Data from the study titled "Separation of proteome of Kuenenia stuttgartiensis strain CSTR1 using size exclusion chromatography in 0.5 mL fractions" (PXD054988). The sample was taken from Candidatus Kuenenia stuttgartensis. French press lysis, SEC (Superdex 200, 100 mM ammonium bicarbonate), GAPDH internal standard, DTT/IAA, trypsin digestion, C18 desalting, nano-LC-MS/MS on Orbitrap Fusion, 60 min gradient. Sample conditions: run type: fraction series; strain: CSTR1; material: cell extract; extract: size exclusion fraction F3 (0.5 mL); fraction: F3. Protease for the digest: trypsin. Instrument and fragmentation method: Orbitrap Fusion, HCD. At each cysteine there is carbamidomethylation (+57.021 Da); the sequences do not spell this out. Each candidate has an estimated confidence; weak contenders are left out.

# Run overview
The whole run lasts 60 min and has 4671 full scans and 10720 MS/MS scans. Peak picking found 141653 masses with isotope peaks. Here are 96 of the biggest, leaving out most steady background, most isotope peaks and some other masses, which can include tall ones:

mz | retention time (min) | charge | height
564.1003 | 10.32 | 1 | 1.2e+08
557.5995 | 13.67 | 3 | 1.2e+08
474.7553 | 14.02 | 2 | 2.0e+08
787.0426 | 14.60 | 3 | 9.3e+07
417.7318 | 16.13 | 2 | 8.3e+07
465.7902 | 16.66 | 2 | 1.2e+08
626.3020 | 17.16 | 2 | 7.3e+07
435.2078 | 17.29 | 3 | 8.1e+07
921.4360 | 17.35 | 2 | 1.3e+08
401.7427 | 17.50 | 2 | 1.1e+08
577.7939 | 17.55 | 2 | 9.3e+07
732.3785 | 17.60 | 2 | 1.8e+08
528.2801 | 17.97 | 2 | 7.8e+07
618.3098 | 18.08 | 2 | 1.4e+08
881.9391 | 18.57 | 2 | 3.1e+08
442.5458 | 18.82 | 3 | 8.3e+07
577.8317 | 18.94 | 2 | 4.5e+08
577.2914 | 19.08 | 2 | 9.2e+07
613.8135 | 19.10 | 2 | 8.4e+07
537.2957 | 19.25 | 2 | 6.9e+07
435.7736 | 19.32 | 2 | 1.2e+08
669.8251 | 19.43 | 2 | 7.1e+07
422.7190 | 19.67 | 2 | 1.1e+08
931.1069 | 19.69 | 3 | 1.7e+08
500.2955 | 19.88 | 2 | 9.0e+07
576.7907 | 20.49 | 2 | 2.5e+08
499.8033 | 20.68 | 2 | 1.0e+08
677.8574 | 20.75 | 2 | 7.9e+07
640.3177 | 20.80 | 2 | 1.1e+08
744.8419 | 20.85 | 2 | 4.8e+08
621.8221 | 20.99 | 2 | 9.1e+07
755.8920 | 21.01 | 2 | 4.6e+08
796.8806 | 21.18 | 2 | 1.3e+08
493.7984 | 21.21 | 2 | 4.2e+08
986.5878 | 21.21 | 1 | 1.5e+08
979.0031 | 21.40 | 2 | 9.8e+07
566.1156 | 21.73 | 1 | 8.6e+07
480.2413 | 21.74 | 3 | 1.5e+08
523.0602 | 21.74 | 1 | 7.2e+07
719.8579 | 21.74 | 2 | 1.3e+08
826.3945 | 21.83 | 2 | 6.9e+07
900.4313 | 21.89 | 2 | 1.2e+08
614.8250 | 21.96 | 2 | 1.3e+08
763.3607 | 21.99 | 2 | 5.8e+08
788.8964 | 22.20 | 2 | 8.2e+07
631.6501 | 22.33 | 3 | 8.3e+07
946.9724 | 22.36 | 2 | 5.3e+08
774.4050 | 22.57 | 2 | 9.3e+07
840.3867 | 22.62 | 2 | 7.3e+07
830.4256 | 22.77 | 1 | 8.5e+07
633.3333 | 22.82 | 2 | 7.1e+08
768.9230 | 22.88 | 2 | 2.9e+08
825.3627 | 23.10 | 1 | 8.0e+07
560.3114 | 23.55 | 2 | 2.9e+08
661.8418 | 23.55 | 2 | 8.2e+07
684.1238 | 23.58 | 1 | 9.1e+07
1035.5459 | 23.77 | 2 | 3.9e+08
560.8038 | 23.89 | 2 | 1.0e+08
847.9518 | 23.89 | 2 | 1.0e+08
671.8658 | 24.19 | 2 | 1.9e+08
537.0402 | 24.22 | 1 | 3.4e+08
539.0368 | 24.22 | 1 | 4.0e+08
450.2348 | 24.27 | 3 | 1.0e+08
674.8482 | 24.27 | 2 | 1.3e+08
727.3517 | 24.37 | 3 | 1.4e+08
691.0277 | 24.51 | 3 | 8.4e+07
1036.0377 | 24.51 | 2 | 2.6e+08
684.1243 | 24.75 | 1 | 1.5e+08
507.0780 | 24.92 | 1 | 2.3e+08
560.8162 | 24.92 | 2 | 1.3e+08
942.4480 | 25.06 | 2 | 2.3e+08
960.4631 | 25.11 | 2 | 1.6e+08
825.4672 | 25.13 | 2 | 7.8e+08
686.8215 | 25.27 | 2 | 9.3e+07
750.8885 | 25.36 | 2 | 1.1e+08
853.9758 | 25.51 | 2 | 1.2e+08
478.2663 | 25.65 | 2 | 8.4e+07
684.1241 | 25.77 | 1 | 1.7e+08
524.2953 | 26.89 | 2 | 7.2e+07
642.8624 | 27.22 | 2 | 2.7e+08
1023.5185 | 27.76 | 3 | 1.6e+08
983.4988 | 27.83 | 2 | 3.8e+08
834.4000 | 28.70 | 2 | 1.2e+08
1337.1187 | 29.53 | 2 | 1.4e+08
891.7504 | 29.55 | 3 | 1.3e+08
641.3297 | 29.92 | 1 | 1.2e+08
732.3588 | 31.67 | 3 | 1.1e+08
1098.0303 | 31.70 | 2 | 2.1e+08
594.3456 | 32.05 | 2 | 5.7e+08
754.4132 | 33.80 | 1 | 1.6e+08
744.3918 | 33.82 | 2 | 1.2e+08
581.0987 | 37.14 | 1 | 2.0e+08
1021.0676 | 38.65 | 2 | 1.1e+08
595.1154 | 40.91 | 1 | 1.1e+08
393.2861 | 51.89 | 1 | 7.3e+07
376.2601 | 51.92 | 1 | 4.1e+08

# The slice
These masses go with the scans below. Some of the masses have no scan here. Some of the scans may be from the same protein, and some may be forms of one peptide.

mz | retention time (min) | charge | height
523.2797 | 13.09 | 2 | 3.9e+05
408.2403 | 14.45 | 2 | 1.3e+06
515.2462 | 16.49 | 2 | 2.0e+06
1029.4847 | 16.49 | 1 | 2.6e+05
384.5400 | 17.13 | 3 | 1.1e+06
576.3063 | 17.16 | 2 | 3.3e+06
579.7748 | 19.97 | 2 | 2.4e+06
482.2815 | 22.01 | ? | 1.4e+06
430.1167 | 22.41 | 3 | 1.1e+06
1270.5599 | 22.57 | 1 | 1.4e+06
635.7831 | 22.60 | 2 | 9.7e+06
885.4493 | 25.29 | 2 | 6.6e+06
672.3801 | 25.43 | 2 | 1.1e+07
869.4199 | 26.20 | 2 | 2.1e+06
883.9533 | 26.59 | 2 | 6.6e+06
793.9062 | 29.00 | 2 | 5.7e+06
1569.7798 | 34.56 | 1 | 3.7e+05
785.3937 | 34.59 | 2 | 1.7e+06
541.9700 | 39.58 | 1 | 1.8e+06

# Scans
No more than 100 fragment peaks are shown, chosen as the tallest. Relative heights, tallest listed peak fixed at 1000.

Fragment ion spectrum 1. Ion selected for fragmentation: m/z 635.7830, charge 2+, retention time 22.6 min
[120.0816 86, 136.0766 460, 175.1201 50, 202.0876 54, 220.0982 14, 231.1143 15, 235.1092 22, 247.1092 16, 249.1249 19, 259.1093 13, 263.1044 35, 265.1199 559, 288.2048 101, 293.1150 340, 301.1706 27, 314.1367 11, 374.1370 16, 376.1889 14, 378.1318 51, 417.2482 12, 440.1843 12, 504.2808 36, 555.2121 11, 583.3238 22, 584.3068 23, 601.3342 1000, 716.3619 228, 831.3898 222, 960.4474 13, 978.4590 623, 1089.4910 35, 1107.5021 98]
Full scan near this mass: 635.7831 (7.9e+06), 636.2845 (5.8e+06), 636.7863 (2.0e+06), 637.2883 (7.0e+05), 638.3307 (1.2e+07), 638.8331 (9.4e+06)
Proposed peptide: YEFDDPSEIR
Confidence: 99%
Matched peaks: y5 = 601.3342 | y8 = 978.4590 | a2 = 265.1199 | imm Y = 136.0766 | b2 = 293.1150 | y6 = 716.3619 | y7 = 831.3898 | y2 = 288.2048 | y9 = 1107.5021 | imm F = 120.0816 | internal FDD = 378.1318 | y1 = 175.1201 | y4 = 504.2808 | internal FD = 263.1044 | y9-H2O = 1089.4910 | y5 2+ = 301.1706 | y5-NH3 = 584.3068 | internal FD-CO = 235.1092 | y5-H2O = 583.3238 | y8-H2O = 960.4474 | y3 = 417.2482 | b3 = 440.1843 | internal PSE = 314.1367 | b4 = 555.2121

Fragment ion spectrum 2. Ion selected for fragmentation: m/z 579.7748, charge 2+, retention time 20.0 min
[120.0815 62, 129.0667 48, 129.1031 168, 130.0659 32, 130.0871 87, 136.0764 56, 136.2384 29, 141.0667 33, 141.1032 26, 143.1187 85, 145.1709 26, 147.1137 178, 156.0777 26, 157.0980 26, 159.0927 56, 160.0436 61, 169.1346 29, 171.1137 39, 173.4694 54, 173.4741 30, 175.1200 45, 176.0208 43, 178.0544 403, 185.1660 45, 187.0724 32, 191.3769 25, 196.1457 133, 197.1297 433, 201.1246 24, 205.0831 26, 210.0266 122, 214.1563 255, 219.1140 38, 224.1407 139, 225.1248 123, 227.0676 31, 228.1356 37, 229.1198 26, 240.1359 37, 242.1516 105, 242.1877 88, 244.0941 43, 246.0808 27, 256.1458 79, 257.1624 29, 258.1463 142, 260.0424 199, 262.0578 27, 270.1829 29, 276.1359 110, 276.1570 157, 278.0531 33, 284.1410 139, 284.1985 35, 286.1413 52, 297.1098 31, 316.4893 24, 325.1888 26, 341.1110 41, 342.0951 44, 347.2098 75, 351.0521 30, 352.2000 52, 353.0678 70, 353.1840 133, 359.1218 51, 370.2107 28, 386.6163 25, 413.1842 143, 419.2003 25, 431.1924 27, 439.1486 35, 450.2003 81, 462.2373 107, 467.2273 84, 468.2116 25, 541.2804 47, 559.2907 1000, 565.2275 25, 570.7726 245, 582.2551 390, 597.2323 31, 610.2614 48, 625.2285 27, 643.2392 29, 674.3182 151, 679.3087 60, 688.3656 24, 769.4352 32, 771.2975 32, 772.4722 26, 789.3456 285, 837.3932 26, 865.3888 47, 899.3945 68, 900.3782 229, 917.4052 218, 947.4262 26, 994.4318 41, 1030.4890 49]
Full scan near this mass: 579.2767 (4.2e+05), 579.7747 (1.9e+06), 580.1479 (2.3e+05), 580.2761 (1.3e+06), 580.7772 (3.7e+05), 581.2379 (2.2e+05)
Proposed peptide: QLQDDPWEK
Confidence: 99%
Matched peaks: y4 = 559.2907 | b5-H2O = 582.2551 | y6 = 789.3456 | a2 = 214.1563 | p-H2O 2+ = 570.7726 | y7-NH3 = 900.3782 | y7 = 917.4052 | y1 = 147.1137 | y1-H2O = 129.1031 | y2 = 276.1570 | y5 = 674.3182 | internal PWE = 413.1842 | y2-H2O = 258.1463 | internal PW = 284.1410 | b2-H2O = 224.1407 | b3-NH3 = 353.1840 | b2-NH3 = 225.1248 | y3 = 462.2373 | b2 = 242.1516 | y1-NH3 = 130.0871 | b4-H2O = 467.2273 | y7-H2O 2+ = 450.2003 | internal PW-CO = 256.1458 | y7-H2O = 899.3945 | b6-H2O = 679.3087 | imm W = 159.0927 | b3-H2O = 352.2000 | internal QDD = 359.1218 | y8 = 1030.4890 | y4-H2O = 541.2804 | b7-H2O = 865.3888 | internal QD = 244.0941 | b8-H2O = 994.4318 | b3 = 370.2107 | b4-NH3 = 468.2116

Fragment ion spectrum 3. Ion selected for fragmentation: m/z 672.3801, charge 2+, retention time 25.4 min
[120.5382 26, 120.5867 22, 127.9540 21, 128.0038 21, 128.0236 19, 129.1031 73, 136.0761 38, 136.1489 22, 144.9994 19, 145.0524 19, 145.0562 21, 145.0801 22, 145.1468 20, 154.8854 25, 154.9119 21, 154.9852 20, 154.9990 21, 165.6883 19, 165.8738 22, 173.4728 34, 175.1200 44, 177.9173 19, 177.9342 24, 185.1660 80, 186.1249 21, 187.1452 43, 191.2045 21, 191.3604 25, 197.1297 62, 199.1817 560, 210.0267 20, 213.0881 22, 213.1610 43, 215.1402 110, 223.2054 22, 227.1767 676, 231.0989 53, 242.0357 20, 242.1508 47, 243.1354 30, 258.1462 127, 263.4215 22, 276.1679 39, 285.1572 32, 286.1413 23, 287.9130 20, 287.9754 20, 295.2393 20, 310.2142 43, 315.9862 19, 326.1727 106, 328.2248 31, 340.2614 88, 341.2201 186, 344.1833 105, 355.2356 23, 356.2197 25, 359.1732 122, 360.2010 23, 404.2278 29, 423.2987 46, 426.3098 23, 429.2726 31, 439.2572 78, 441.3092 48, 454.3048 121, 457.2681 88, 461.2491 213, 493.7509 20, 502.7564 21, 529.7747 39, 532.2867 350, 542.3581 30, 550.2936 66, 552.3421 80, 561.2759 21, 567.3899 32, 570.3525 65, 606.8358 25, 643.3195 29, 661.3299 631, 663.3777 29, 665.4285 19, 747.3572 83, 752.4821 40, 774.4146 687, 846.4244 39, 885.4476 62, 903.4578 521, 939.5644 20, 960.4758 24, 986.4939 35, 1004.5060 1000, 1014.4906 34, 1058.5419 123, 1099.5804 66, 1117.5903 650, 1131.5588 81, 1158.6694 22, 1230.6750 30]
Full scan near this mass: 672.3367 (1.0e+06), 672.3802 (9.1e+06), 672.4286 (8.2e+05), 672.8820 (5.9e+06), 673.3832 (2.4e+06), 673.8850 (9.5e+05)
Proposed peptide: LLLTEIEAGQTR
Confidence: 99%
Matched peaks: y9 = 1004.5060 | y7 = 774.4146 | b2 = 227.1767 | y10 = 1117.5903 | y6 = 661.3299 | a2 = 199.1817 | y8 = 903.4578 | y5 = 532.2867 | y4 = 461.2491 | internal LT = 215.1402 | internal LTE-H2O = 326.1727 | internal LTE = 344.1833 | internal LLTE = 457.2681 | b3 = 340.2614 | b5-H2O = 552.3421 | y10-H2O = 1099.5804 | y10-H2O 2+ = 550.2936 | b5 = 570.3525 | y8-H2O = 885.4476 | internal LT-H2O = 197.1297 | internal TE = 231.0989 | b4 = 441.3092 | b4-H2O = 423.2987 | y1 = 175.1200 | internal LT-CO = 187.1452 | internal LLT-H2O = 310.2142 | y2 = 276.1679 | y9-H2O = 986.4939 | internal LLT = 328.2248 | y11 = 1230.6750 | internal EI = 243.1354 | a5 = 542.3581 | y3 = 404.2278 | y6-H2O = 643.3195 | p-H2O 2+ = 663.3777 | y11-H2O 2+ = 606.8358 | internal TE-H2O = 213.0881 | y9 2+ = 502.7564 | y9-H2O 2+ = 493.7509 | b6-H2O = 665.4285

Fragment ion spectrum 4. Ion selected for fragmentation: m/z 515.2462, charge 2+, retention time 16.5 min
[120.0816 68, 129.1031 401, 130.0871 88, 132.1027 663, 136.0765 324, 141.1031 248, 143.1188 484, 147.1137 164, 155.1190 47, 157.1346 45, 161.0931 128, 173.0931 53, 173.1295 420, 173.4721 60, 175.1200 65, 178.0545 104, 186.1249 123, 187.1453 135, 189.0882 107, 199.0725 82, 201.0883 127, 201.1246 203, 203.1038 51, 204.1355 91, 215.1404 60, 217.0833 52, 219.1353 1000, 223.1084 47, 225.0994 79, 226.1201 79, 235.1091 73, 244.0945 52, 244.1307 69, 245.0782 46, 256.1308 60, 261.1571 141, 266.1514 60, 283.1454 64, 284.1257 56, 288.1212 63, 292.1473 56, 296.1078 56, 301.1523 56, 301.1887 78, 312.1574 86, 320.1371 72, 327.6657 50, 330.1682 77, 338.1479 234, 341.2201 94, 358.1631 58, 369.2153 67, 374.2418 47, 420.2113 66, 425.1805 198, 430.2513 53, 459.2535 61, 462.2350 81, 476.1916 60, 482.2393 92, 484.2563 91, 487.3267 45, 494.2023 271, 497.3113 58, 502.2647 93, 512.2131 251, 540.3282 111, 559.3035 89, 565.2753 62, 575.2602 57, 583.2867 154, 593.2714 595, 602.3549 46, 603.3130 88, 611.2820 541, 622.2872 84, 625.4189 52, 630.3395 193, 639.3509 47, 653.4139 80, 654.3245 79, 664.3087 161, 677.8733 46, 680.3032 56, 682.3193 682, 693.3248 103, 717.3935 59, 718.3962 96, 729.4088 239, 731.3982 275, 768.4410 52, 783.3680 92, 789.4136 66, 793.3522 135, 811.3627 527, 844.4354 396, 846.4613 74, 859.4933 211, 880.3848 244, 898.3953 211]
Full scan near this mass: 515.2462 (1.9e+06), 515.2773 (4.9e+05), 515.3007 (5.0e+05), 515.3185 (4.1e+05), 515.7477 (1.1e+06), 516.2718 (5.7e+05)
Proposed peptide: AEHSSVAESI
Confidence: 99%
Matched peaks: y2 = 219.1353 | b7 = 682.3193 | y1 = 132.1027 | b6-H2O = 593.2714 | b6 = 611.2820 | b8 = 811.3627 | b5-H2O = 494.2023 | b5 = 512.2131 | b9-H2O = 880.3848 | b3 = 338.1479 | b9 = 898.3953 | y2-H2O = 201.1246 | b4 = 425.1805 | b7-H2O = 664.3087 | a6 = 583.2867 | b8-H2O = 793.3522 | b2 = 201.0883 | internal ES-CO = 189.0882 | a8 = 783.3680 | internal ES-H2O = 199.0725 | internal HS = 225.0994 | a7 = 654.3245 | y3-H2O = 330.1682 | b3-H2O = 320.1371 | internal AES = 288.1212 | a2 = 173.0931 | internal ES = 217.0833

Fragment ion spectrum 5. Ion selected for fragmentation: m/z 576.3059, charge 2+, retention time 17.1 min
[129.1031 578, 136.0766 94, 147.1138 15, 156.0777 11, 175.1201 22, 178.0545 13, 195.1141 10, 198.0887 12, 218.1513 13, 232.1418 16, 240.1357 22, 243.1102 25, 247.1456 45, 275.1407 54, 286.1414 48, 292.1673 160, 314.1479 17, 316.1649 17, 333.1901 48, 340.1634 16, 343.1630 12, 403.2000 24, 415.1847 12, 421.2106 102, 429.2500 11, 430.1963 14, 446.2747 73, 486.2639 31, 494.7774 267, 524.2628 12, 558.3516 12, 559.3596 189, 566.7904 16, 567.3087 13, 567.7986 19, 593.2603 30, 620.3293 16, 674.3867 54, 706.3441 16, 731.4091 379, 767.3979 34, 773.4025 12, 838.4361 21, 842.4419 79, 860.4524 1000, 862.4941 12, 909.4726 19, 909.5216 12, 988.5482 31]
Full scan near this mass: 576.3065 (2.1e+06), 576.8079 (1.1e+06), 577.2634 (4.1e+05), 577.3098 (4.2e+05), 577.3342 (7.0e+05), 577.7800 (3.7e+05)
Proposed peptide: YKEGDIITGR
Confidence: 99%
Matched peaks: y8 = 860.4524 | y7 = 731.4091 | y9 2+ = 494.7774 | y5 = 559.3596 | b2 = 292.1673 | b3 = 421.2106 | imm Y = 136.0766 | y8-H2O = 842.4419 | y4 = 446.2747 | b2-NH3 = 275.1407 | y6 = 674.3867 | y3 = 333.1901 | internal GDI = 286.1414 | y9 = 988.5482 | y9-NH3 2+ = 486.2639 | b5 = 593.2603 | b3-H2O = 403.2000 | y1 = 175.1201 | p-NH3 2+ = 567.7986 | y3-NH3 = 316.1649 | y2 = 232.1418 | b6 = 706.3441 | internal KEGD = 430.1963 | p-H2O 2+ = 567.3087 | internal EGDI = 415.1847 | y4-NH3 = 429.2500

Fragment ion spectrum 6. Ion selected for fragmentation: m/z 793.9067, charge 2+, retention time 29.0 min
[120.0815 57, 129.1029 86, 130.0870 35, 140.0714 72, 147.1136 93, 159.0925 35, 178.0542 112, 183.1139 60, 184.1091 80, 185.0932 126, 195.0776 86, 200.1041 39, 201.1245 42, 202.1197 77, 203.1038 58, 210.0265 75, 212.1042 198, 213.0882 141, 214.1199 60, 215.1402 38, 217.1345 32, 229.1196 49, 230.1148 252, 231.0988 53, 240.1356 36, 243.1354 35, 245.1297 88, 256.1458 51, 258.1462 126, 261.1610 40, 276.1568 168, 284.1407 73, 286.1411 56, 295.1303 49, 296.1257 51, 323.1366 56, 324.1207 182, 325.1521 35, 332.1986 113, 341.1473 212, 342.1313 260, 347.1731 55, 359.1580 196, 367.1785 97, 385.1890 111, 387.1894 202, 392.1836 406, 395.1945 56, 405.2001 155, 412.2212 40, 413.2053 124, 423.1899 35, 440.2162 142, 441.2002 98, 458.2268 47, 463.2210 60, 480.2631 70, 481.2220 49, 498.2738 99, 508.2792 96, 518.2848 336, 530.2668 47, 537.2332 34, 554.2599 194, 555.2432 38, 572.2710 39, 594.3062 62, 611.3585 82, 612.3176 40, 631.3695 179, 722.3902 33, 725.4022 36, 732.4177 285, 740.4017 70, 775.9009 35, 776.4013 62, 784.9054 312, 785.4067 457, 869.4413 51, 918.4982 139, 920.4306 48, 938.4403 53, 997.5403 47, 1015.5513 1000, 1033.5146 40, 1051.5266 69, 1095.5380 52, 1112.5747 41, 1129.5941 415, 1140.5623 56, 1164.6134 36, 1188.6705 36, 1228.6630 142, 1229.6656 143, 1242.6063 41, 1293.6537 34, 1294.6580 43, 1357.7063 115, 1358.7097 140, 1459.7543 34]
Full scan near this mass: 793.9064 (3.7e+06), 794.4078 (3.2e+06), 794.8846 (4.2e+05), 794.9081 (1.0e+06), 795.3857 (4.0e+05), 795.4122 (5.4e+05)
Proposed peptide: QTEVNPWTIIEEK
Confidence: 99%
Matched peaks: y8 = 1015.5513 | p-H2O 2+ iso1 = 785.4067 | y9 = 1129.5941 | y4 = 518.2848 | p-H2O 2+ = 784.9054 | y6 = 732.4177 | b3-NH3 = 342.1313 | b2 = 230.1148 | b3-H2O = 341.1473 | y3-H2O = 387.1894 | b2-H2O = 212.1042 | b3 = 359.1580 | b5-H2O = 554.2599 | y5 = 631.3695 | y2 = 276.1568 | y3 = 405.2001 | y10 iso1 = 1229.6656 | b4-H2O = 440.2162 | y10 = 1228.6630 | b2-NH3 = 213.0882 | y11 iso1 = 1358.7097 | y7 = 918.4982 | y2-H2O = 258.1462 | y11 = 1357.7063 | internal PWT = 385.1890 | internal PWTI = 498.2738 | b4-NH3 = 441.2002 | internal PWT-H2O = 367.1785 | y8 2+ = 508.2792 | y1 = 147.1136 | y1-H2O = 129.1029 | internal PWTII = 611.3585 | a2 = 202.1197 | internal PW = 284.1407 | internal PWTIIE = 740.4017 | b9-H2O = 1051.5266 | internal VN = 214.1199 | internal TE-CO = 203.1038 | internal TE = 231.0988 | b8-H2O = 938.4403 | internal PW-CO = 256.1458 | internal EV = 229.1196 | b4 = 458.2268 | y8-H2O = 997.5403 | b11-H2O iso1 = 1294.6580 | internal EV-CO = 201.1245 | y9-NH3 = 1112.5747 | b5 = 572.2710 | b5-NH3 = 555.2432 | internal TI = 215.1402 | b10-H2O = 1164.6134 | y1-NH3 = 130.0870 | internal IE = 243.1354 | imm W = 159.0925 | b11-H2O = 1293.6537

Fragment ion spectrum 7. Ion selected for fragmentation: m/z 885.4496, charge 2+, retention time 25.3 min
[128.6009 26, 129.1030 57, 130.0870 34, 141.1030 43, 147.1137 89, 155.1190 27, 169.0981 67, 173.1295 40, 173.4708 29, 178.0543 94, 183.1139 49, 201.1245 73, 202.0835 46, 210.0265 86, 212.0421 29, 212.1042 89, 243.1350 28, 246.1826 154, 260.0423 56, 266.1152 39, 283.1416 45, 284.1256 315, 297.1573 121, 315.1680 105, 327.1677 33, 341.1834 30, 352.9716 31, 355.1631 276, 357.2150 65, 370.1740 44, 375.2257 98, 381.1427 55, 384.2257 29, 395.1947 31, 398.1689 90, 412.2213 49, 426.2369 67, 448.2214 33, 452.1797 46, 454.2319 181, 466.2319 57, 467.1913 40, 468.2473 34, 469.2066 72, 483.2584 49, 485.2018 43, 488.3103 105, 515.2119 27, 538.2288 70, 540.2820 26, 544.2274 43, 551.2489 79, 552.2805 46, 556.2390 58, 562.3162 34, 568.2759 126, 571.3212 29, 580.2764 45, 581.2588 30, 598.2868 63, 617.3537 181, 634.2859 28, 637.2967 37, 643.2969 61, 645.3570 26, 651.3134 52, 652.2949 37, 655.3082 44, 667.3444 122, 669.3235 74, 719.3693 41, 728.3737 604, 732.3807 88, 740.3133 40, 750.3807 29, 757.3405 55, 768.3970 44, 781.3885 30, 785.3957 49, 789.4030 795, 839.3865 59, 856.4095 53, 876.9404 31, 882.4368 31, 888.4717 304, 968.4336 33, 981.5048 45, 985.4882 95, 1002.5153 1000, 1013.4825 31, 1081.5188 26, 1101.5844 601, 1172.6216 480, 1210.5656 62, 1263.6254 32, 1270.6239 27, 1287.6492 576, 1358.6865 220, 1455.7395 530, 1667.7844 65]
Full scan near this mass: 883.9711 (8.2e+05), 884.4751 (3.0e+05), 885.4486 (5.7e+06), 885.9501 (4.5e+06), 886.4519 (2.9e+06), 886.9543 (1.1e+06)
Proposed peptide: ISNPADAVNVGDELEVK
Confidence: 99%
Matched peaks: y9 = 1002.5153 | y7 = 789.4030 | y14 2+ = 728.3737 | y10 = 1101.5844 | y12 = 1287.6492 | y14 = 1455.7395 | y11 = 1172.6216 | internal PAD = 284.1256 | y8 = 888.4717 | internal PADA = 355.1631 | y13 = 1358.6865 | y5 = 617.3537 | internal PADAV = 454.2319 | y2 = 246.1826 | internal PADAVN = 568.2759 | b3-H2O = 297.1573 | y4 = 488.3103 | b3 = 315.1680 | y3 = 375.2257 | y9-NH3 = 985.4882 | internal NPAD = 398.1689 | internal NP = 212.1042 | y1 = 147.1137 | y6 = 732.3807 | b7 = 669.3235 | b2 = 201.1245 | internal PA = 169.0981 | y3-H2O = 357.2150 | b6 = 598.2868 | y1-H2O = 129.1030 | b5-NH3 = 466.2319 | b7-H2O = 651.3134 | b5 = 483.2584 | b2-H2O = 183.1139 | b4 = 412.2213 | y15 2+ = 785.3957 | internal SN = 202.0835 | internal NPA = 283.1416 | b10 = 981.5048 | b6-H2O = 580.2764 | b8 = 768.3970 | internal SNPA = 370.1740 | internal PA-CO = 141.1030 | y14-H2O 2+ = 719.3693 | a2 = 173.1295 | b7-NH3 = 652.2949 | y1-NH3 = 130.0870 | b9 = 882.4368 | b4-NH3 = 395.1947 | p-NH3 2+ = 876.9404 | b6-NH3 = 581.2588 | a4 = 384.2257 | b8-H2O = 750.3807 | internal EL = 243.1350 | y12-NH3 = 1270.6239

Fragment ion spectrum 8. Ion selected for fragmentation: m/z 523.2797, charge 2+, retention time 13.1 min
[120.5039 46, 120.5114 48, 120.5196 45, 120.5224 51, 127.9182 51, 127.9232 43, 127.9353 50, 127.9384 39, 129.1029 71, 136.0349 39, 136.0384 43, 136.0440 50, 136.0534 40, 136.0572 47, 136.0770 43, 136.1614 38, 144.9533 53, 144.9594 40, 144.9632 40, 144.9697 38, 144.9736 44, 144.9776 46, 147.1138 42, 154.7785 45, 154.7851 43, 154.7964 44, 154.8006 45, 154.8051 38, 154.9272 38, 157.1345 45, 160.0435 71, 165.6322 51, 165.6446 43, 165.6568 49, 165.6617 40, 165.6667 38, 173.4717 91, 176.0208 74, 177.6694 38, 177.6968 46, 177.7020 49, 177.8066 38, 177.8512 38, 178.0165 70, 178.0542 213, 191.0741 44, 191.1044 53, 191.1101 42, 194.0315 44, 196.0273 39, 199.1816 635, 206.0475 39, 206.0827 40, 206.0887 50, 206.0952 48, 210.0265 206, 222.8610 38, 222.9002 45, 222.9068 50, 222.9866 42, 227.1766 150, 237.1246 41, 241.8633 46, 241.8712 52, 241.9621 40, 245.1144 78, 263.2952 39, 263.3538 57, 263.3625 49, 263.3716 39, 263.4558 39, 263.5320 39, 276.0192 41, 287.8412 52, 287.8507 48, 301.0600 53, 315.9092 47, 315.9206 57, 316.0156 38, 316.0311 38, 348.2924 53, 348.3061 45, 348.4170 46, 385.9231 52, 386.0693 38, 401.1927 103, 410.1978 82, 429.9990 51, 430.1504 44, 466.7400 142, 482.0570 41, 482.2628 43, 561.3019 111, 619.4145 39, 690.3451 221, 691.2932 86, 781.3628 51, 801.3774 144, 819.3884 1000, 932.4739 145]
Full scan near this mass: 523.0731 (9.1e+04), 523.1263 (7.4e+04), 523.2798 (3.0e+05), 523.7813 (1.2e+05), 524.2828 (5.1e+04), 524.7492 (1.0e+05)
Proposed peptide: LIEEEREK
Confidence: 99%
Matched peaks: y6 = 819.3884 | a2 = 199.1816 | y5 = 690.3451 | b2 = 227.1766 | y7 = 932.4739 | y6-H2O = 801.3774 | y7 2+ = 466.7400 | y4 = 561.3019 | y6-H2O 2+ = 401.1927 | y6 2+ = 410.1978 | y1-H2O = 129.1029 | y1 = 147.1138

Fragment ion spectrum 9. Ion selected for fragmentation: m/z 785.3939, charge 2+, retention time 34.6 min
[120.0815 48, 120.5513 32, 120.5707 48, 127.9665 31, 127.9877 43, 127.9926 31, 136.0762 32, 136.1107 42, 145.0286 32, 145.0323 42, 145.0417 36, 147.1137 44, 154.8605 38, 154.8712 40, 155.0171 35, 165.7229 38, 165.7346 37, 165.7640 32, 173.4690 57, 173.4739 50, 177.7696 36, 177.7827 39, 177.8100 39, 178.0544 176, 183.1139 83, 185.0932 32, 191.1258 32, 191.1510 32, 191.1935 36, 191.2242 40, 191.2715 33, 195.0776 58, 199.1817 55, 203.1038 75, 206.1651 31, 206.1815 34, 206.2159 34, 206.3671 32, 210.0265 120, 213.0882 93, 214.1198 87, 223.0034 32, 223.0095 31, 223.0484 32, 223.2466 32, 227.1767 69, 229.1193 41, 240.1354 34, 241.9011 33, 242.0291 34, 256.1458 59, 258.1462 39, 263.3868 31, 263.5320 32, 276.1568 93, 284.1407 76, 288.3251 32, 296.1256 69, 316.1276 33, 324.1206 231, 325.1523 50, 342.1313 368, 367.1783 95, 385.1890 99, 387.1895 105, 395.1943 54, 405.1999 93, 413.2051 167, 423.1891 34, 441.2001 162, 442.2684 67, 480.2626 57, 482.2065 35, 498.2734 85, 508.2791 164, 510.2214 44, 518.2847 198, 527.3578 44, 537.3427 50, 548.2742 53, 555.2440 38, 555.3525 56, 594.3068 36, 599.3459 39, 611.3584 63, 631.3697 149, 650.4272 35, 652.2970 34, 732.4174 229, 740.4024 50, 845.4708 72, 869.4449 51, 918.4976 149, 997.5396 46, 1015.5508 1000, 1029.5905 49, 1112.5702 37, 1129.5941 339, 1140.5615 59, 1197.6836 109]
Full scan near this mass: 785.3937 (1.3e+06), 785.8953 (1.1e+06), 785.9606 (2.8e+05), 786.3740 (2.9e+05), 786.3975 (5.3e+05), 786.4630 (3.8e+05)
Relative to scan 6, this peptide measures about 17.03 Da lighter. Shared peaks include that scan's y3, y4, y5, y6, y7, y8, y8 2+ and y9. Moved by the same mass: scan 6's b2 to 213.0882, b3 to 342.1313, b4 to 441.2001, b5 to 555.2440.
Proposed peptide: [-17.0265]-QTEVNPWTIIEEK
Confidence: 99%
Matched peaks: y8 = 1015.5508 | b3 = 342.1313 | y9 = 1129.5941 | b3-H2O = 324.1206 | y6 = 732.4174 | y4 = 518.2847 | a4 = 413.2051 | y8 2+ = 508.2791 | b4 = 441.2001 | y5 = 631.3697 | y7 = 918.4976 | y3-H2O = 387.1895 | internal PWT = 385.1890 | internal PWT-H2O = 367.1783 | b2 = 213.0882 | y2 = 276.1568 | y3 = 405.1999 | internal VN = 214.1198 | internal PWTI = 498.2734 | internal PW = 284.1407 | internal II = 227.1767 | internal PWTII = 611.3584 | internal PW-CO = 256.1458 | b2-H2O = 195.0776 | internal II-CO = 199.1817 | internal PWTIIE = 740.4024 | y8-H2O = 997.5396 | y1 = 147.1137 | internal EV = 229.1193 | y2-H2O = 258.1462 | b5 = 555.2440 | y9-NH3 = 1112.5702 | b4-H2O = 423.1891 | b6 = 652.2970 | a2 = 185.0932

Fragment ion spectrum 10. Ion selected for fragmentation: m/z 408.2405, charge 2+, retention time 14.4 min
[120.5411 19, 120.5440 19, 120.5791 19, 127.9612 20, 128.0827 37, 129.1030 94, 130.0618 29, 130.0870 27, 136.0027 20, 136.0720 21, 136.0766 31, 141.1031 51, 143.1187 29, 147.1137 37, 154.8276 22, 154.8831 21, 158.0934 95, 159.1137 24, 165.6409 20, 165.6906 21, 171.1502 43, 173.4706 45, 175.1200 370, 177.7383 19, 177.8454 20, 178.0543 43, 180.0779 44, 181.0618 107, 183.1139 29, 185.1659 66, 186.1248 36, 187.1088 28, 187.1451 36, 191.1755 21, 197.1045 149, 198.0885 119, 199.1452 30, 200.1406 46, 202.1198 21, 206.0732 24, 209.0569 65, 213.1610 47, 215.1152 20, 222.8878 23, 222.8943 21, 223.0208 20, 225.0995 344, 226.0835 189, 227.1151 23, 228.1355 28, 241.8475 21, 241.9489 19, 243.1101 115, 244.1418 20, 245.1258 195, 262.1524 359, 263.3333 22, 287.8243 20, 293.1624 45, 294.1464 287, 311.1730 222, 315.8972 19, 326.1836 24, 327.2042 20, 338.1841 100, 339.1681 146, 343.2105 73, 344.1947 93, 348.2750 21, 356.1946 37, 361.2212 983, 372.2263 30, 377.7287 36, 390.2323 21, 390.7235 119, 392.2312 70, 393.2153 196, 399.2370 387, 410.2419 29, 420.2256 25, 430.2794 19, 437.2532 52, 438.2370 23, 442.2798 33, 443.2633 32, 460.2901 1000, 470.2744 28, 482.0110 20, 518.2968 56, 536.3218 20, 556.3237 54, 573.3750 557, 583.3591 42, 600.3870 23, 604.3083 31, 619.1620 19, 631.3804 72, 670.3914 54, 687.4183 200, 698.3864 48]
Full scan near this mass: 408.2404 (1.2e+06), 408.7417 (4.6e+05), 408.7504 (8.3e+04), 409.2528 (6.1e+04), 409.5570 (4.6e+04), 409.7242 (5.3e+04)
Proposed peptide: QNIVVSR
Confidence: 99%
Matched peaks: y4 = 460.2901 | y3 = 361.2212 | y5 = 573.3750 | p-H2O 2+ = 399.2370 | y1 = 175.1200 | y2 = 262.1524 | b2-H2O = 225.0995 | y6 = 687.4183 | y2-NH3 = 245.1258 | b2-NH3 = 226.0835 | b3-NH3 = 339.1681 | b2 = 243.1101 | b3-H2O = 338.1841 | y1-NH3 = 158.0934 | y3-NH3 = 344.1947 | y3-H2O = 343.2105 | internal IV-CO = 185.1659 | y6-NH3 = 670.3914 | b4-H2O = 437.2532 | internal IV = 213.1610 | internal NI-CO = 200.1406 | internal VV-CO = 171.1502 | b3 = 356.1946 | y4-H2O = 442.2798 | y4-NH3 = 443.2633 | internal VV = 199.1452 | internal NI = 228.1355 | internal VS = 187.1088 | internal VS-CO = 159.1137 | b4-NH3 = 438.2370 | a2 = 215.1152 | b5-H2O = 536.3218 | y2-H2O = 244.1418 | internal NIV = 327.2042

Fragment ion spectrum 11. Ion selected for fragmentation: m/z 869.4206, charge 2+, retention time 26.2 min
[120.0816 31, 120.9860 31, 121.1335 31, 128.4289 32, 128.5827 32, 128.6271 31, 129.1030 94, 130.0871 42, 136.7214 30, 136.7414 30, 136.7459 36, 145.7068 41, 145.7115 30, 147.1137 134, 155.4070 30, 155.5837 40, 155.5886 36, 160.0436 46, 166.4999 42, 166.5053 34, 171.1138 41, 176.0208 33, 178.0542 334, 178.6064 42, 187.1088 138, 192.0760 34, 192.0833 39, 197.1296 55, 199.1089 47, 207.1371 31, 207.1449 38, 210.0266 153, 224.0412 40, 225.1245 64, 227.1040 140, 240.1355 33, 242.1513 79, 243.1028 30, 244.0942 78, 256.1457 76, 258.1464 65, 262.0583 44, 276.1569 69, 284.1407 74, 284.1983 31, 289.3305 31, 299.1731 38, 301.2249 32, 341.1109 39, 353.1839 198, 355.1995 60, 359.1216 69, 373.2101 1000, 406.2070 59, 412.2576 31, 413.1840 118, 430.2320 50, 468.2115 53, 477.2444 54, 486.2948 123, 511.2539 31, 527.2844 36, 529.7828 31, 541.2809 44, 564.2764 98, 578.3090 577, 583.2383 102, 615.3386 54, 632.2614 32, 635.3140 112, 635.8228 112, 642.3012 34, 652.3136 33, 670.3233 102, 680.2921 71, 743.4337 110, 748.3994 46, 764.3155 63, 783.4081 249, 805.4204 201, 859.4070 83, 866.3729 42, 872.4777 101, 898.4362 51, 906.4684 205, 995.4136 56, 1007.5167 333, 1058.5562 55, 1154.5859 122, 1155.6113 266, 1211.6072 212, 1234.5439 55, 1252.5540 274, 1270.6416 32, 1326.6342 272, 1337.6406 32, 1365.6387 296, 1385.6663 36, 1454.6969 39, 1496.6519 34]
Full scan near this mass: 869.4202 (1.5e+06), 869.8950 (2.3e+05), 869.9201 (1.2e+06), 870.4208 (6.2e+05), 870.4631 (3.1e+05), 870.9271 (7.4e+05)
Proposed peptide: [-17.0265]-QLQDDPWEKEIPEK
Confidence: 99%
Matched peaks: y3 = 373.2101 | y9 2+ = 578.3090 | b11 = 1365.6387 | b10 = 1252.5540 | y9 = 1155.6113 | internal PWEKEI = 783.4081 | b3 = 353.1839 | internal PE = 227.1040 | y1 = 147.1137 | y4 = 486.2948 | internal PWE = 413.1840 | y10 2+ = 635.8228 | y6 = 743.4337 | internal PWEKE = 670.3233 | b5 = 583.2383 | y7 = 872.4777 | y1-H2O = 129.1030 | internal LQ = 242.1513 | internal QD = 244.0942 | internal PW-CO = 256.1457 | internal PW = 284.1407 | b6 = 680.2921 | y2 = 276.1569 | internal QDD = 359.1216 | y2-H2O = 258.1464 | b2 = 225.1245 | y3-H2O = 355.1995 | b8 = 995.4136 | y8 = 1058.5562 | b10-H2O = 1234.5439 | a2 = 197.1296 | y5 = 615.3386 | b4 = 468.2115 | internal PE-CO = 199.1089 | internal PWEK = 541.2809 | y1-NH3 = 130.0871 | b7 = 866.3729 | y11 = 1385.6663 | y10 = 1270.6416 | a11 = 1337.6406 | y8 2+ = 529.7828

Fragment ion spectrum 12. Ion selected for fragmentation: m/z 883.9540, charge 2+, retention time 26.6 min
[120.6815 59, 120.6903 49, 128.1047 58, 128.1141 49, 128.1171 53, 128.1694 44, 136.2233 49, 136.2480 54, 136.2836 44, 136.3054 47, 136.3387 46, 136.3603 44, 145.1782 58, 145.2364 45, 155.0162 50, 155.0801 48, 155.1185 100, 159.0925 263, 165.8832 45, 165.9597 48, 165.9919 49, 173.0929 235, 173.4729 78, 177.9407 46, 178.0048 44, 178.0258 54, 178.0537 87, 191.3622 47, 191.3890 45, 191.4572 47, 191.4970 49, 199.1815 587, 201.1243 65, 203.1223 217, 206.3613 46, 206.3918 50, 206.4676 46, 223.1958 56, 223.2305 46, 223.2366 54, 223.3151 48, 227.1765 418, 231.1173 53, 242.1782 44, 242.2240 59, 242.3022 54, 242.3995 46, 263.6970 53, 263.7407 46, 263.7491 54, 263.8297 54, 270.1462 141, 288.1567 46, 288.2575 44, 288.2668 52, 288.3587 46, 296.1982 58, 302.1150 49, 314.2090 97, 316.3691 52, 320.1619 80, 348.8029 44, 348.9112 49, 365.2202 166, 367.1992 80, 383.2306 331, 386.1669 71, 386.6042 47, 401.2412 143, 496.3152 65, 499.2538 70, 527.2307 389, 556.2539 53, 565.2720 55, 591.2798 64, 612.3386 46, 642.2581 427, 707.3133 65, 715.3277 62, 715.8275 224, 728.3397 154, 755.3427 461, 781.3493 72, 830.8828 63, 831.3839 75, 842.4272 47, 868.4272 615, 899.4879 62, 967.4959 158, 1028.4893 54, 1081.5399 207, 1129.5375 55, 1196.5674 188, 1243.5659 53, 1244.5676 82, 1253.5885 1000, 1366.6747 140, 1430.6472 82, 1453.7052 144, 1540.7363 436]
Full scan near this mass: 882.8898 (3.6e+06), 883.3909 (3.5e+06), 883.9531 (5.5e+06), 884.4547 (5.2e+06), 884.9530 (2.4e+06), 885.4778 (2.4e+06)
Proposed peptide: IISSIGDNVIIDCGYK
Confidence: 99%
Matched peaks: y11 = 1253.5885 | y7 = 868.4272 | a2 = 199.1815 | y6 = 755.3427 | y14 = 1540.7363 | y5 = 642.2581 | b2 = 227.1765 | y4 = 527.2307 | b4-H2O = 383.2306 | y9 = 1081.5399 | y10 = 1196.5674 | y8 = 967.4959 | y13 = 1453.7052 | b4 = 401.2412 | internal ISS-H2O = 270.1462 | y12 = 1366.6747 | b3 = 314.2090 | y3 = 367.1992 | internal GDNV = 386.1669 | b5-H2O = 496.3152 | internal IS = 201.1243 | b9 = 899.4879 | b3-H2O = 296.1982 | internal ISS = 288.1567

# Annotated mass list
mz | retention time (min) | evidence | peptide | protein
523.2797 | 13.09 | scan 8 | LIEEEREK | 30S ribosomal protein S1 (A0A6G7GLB9)
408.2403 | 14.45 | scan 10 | QNIVVSR | 30S ribosomal protein S1 (A0A6G7GLB9)
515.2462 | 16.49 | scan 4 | AEHSSVAESI | 30S ribosomal protein S1 (A0A6G7GLB9)
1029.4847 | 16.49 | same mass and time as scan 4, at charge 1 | AEHSSVAESI | 30S ribosomal protein S1 (A0A6G7GLB9)
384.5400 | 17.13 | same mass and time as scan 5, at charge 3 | YKEGDIITGR | 30S ribosomal protein S1 (A0A6G7GLB9)
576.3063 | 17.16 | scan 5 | YKEGDIITGR | 30S ribosomal protein S1 (A0A6G7GLB9)
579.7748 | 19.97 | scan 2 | QLQDDPWEK | 30S ribosomal protein S1 (A0A6G7GLB9)
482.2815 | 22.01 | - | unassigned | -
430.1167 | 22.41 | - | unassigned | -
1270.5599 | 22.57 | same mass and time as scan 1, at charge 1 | YEFDDPSEIR | 30S ribosomal protein S1 (A0A6G7GLB9)
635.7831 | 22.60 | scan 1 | YEFDDPSEIR | 30S ribosomal protein S1 (A0A6G7GLB9)
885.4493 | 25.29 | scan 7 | ISNPADAVNVGDELEVK | 30S ribosomal protein S1 (A0A6G7GLB9)
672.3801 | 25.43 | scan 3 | LLLTEIEAGQTR | 30S ribosomal protein S1 (A0A6G7GLB9)
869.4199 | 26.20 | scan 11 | [-17.0265]-QLQDDPWEKEIPEK | 30S ribosomal protein S1 (A0A6G7GLB9)
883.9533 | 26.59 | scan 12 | IISSIGDNVIIDCGYK | 30S ribosomal protein S1 (A0A6G7GLB9)
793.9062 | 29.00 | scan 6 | QTEVNPWTIIEEK | 30S ribosomal protein S1 (A0A6G7GLB9)
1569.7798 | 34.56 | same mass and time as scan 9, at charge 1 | [-17.0265]-QTEVNPWTIIEEK | 30S ribosomal protein S1 (A0A6G7GLB9)
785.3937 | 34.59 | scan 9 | [-17.0265]-QTEVNPWTIIEEK | 30S ribosomal protein S1 (A0A6G7GLB9)
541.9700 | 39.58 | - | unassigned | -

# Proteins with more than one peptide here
- Scans 1, 2, 3, 4, 5, 6, 7, 8, 9, 10, 11 and 12: 11 peptides of 30S ribosomal protein S1 (KsCSTR_06280, A0A6G7GLB9, Kuenenia stuttgartiensis). These scans cover residues 59-74, 82-91, 130-139, 191-197, 200-207, 211-222, 375-387, 462-475, 516-532 and 575-584 of its 584 residues.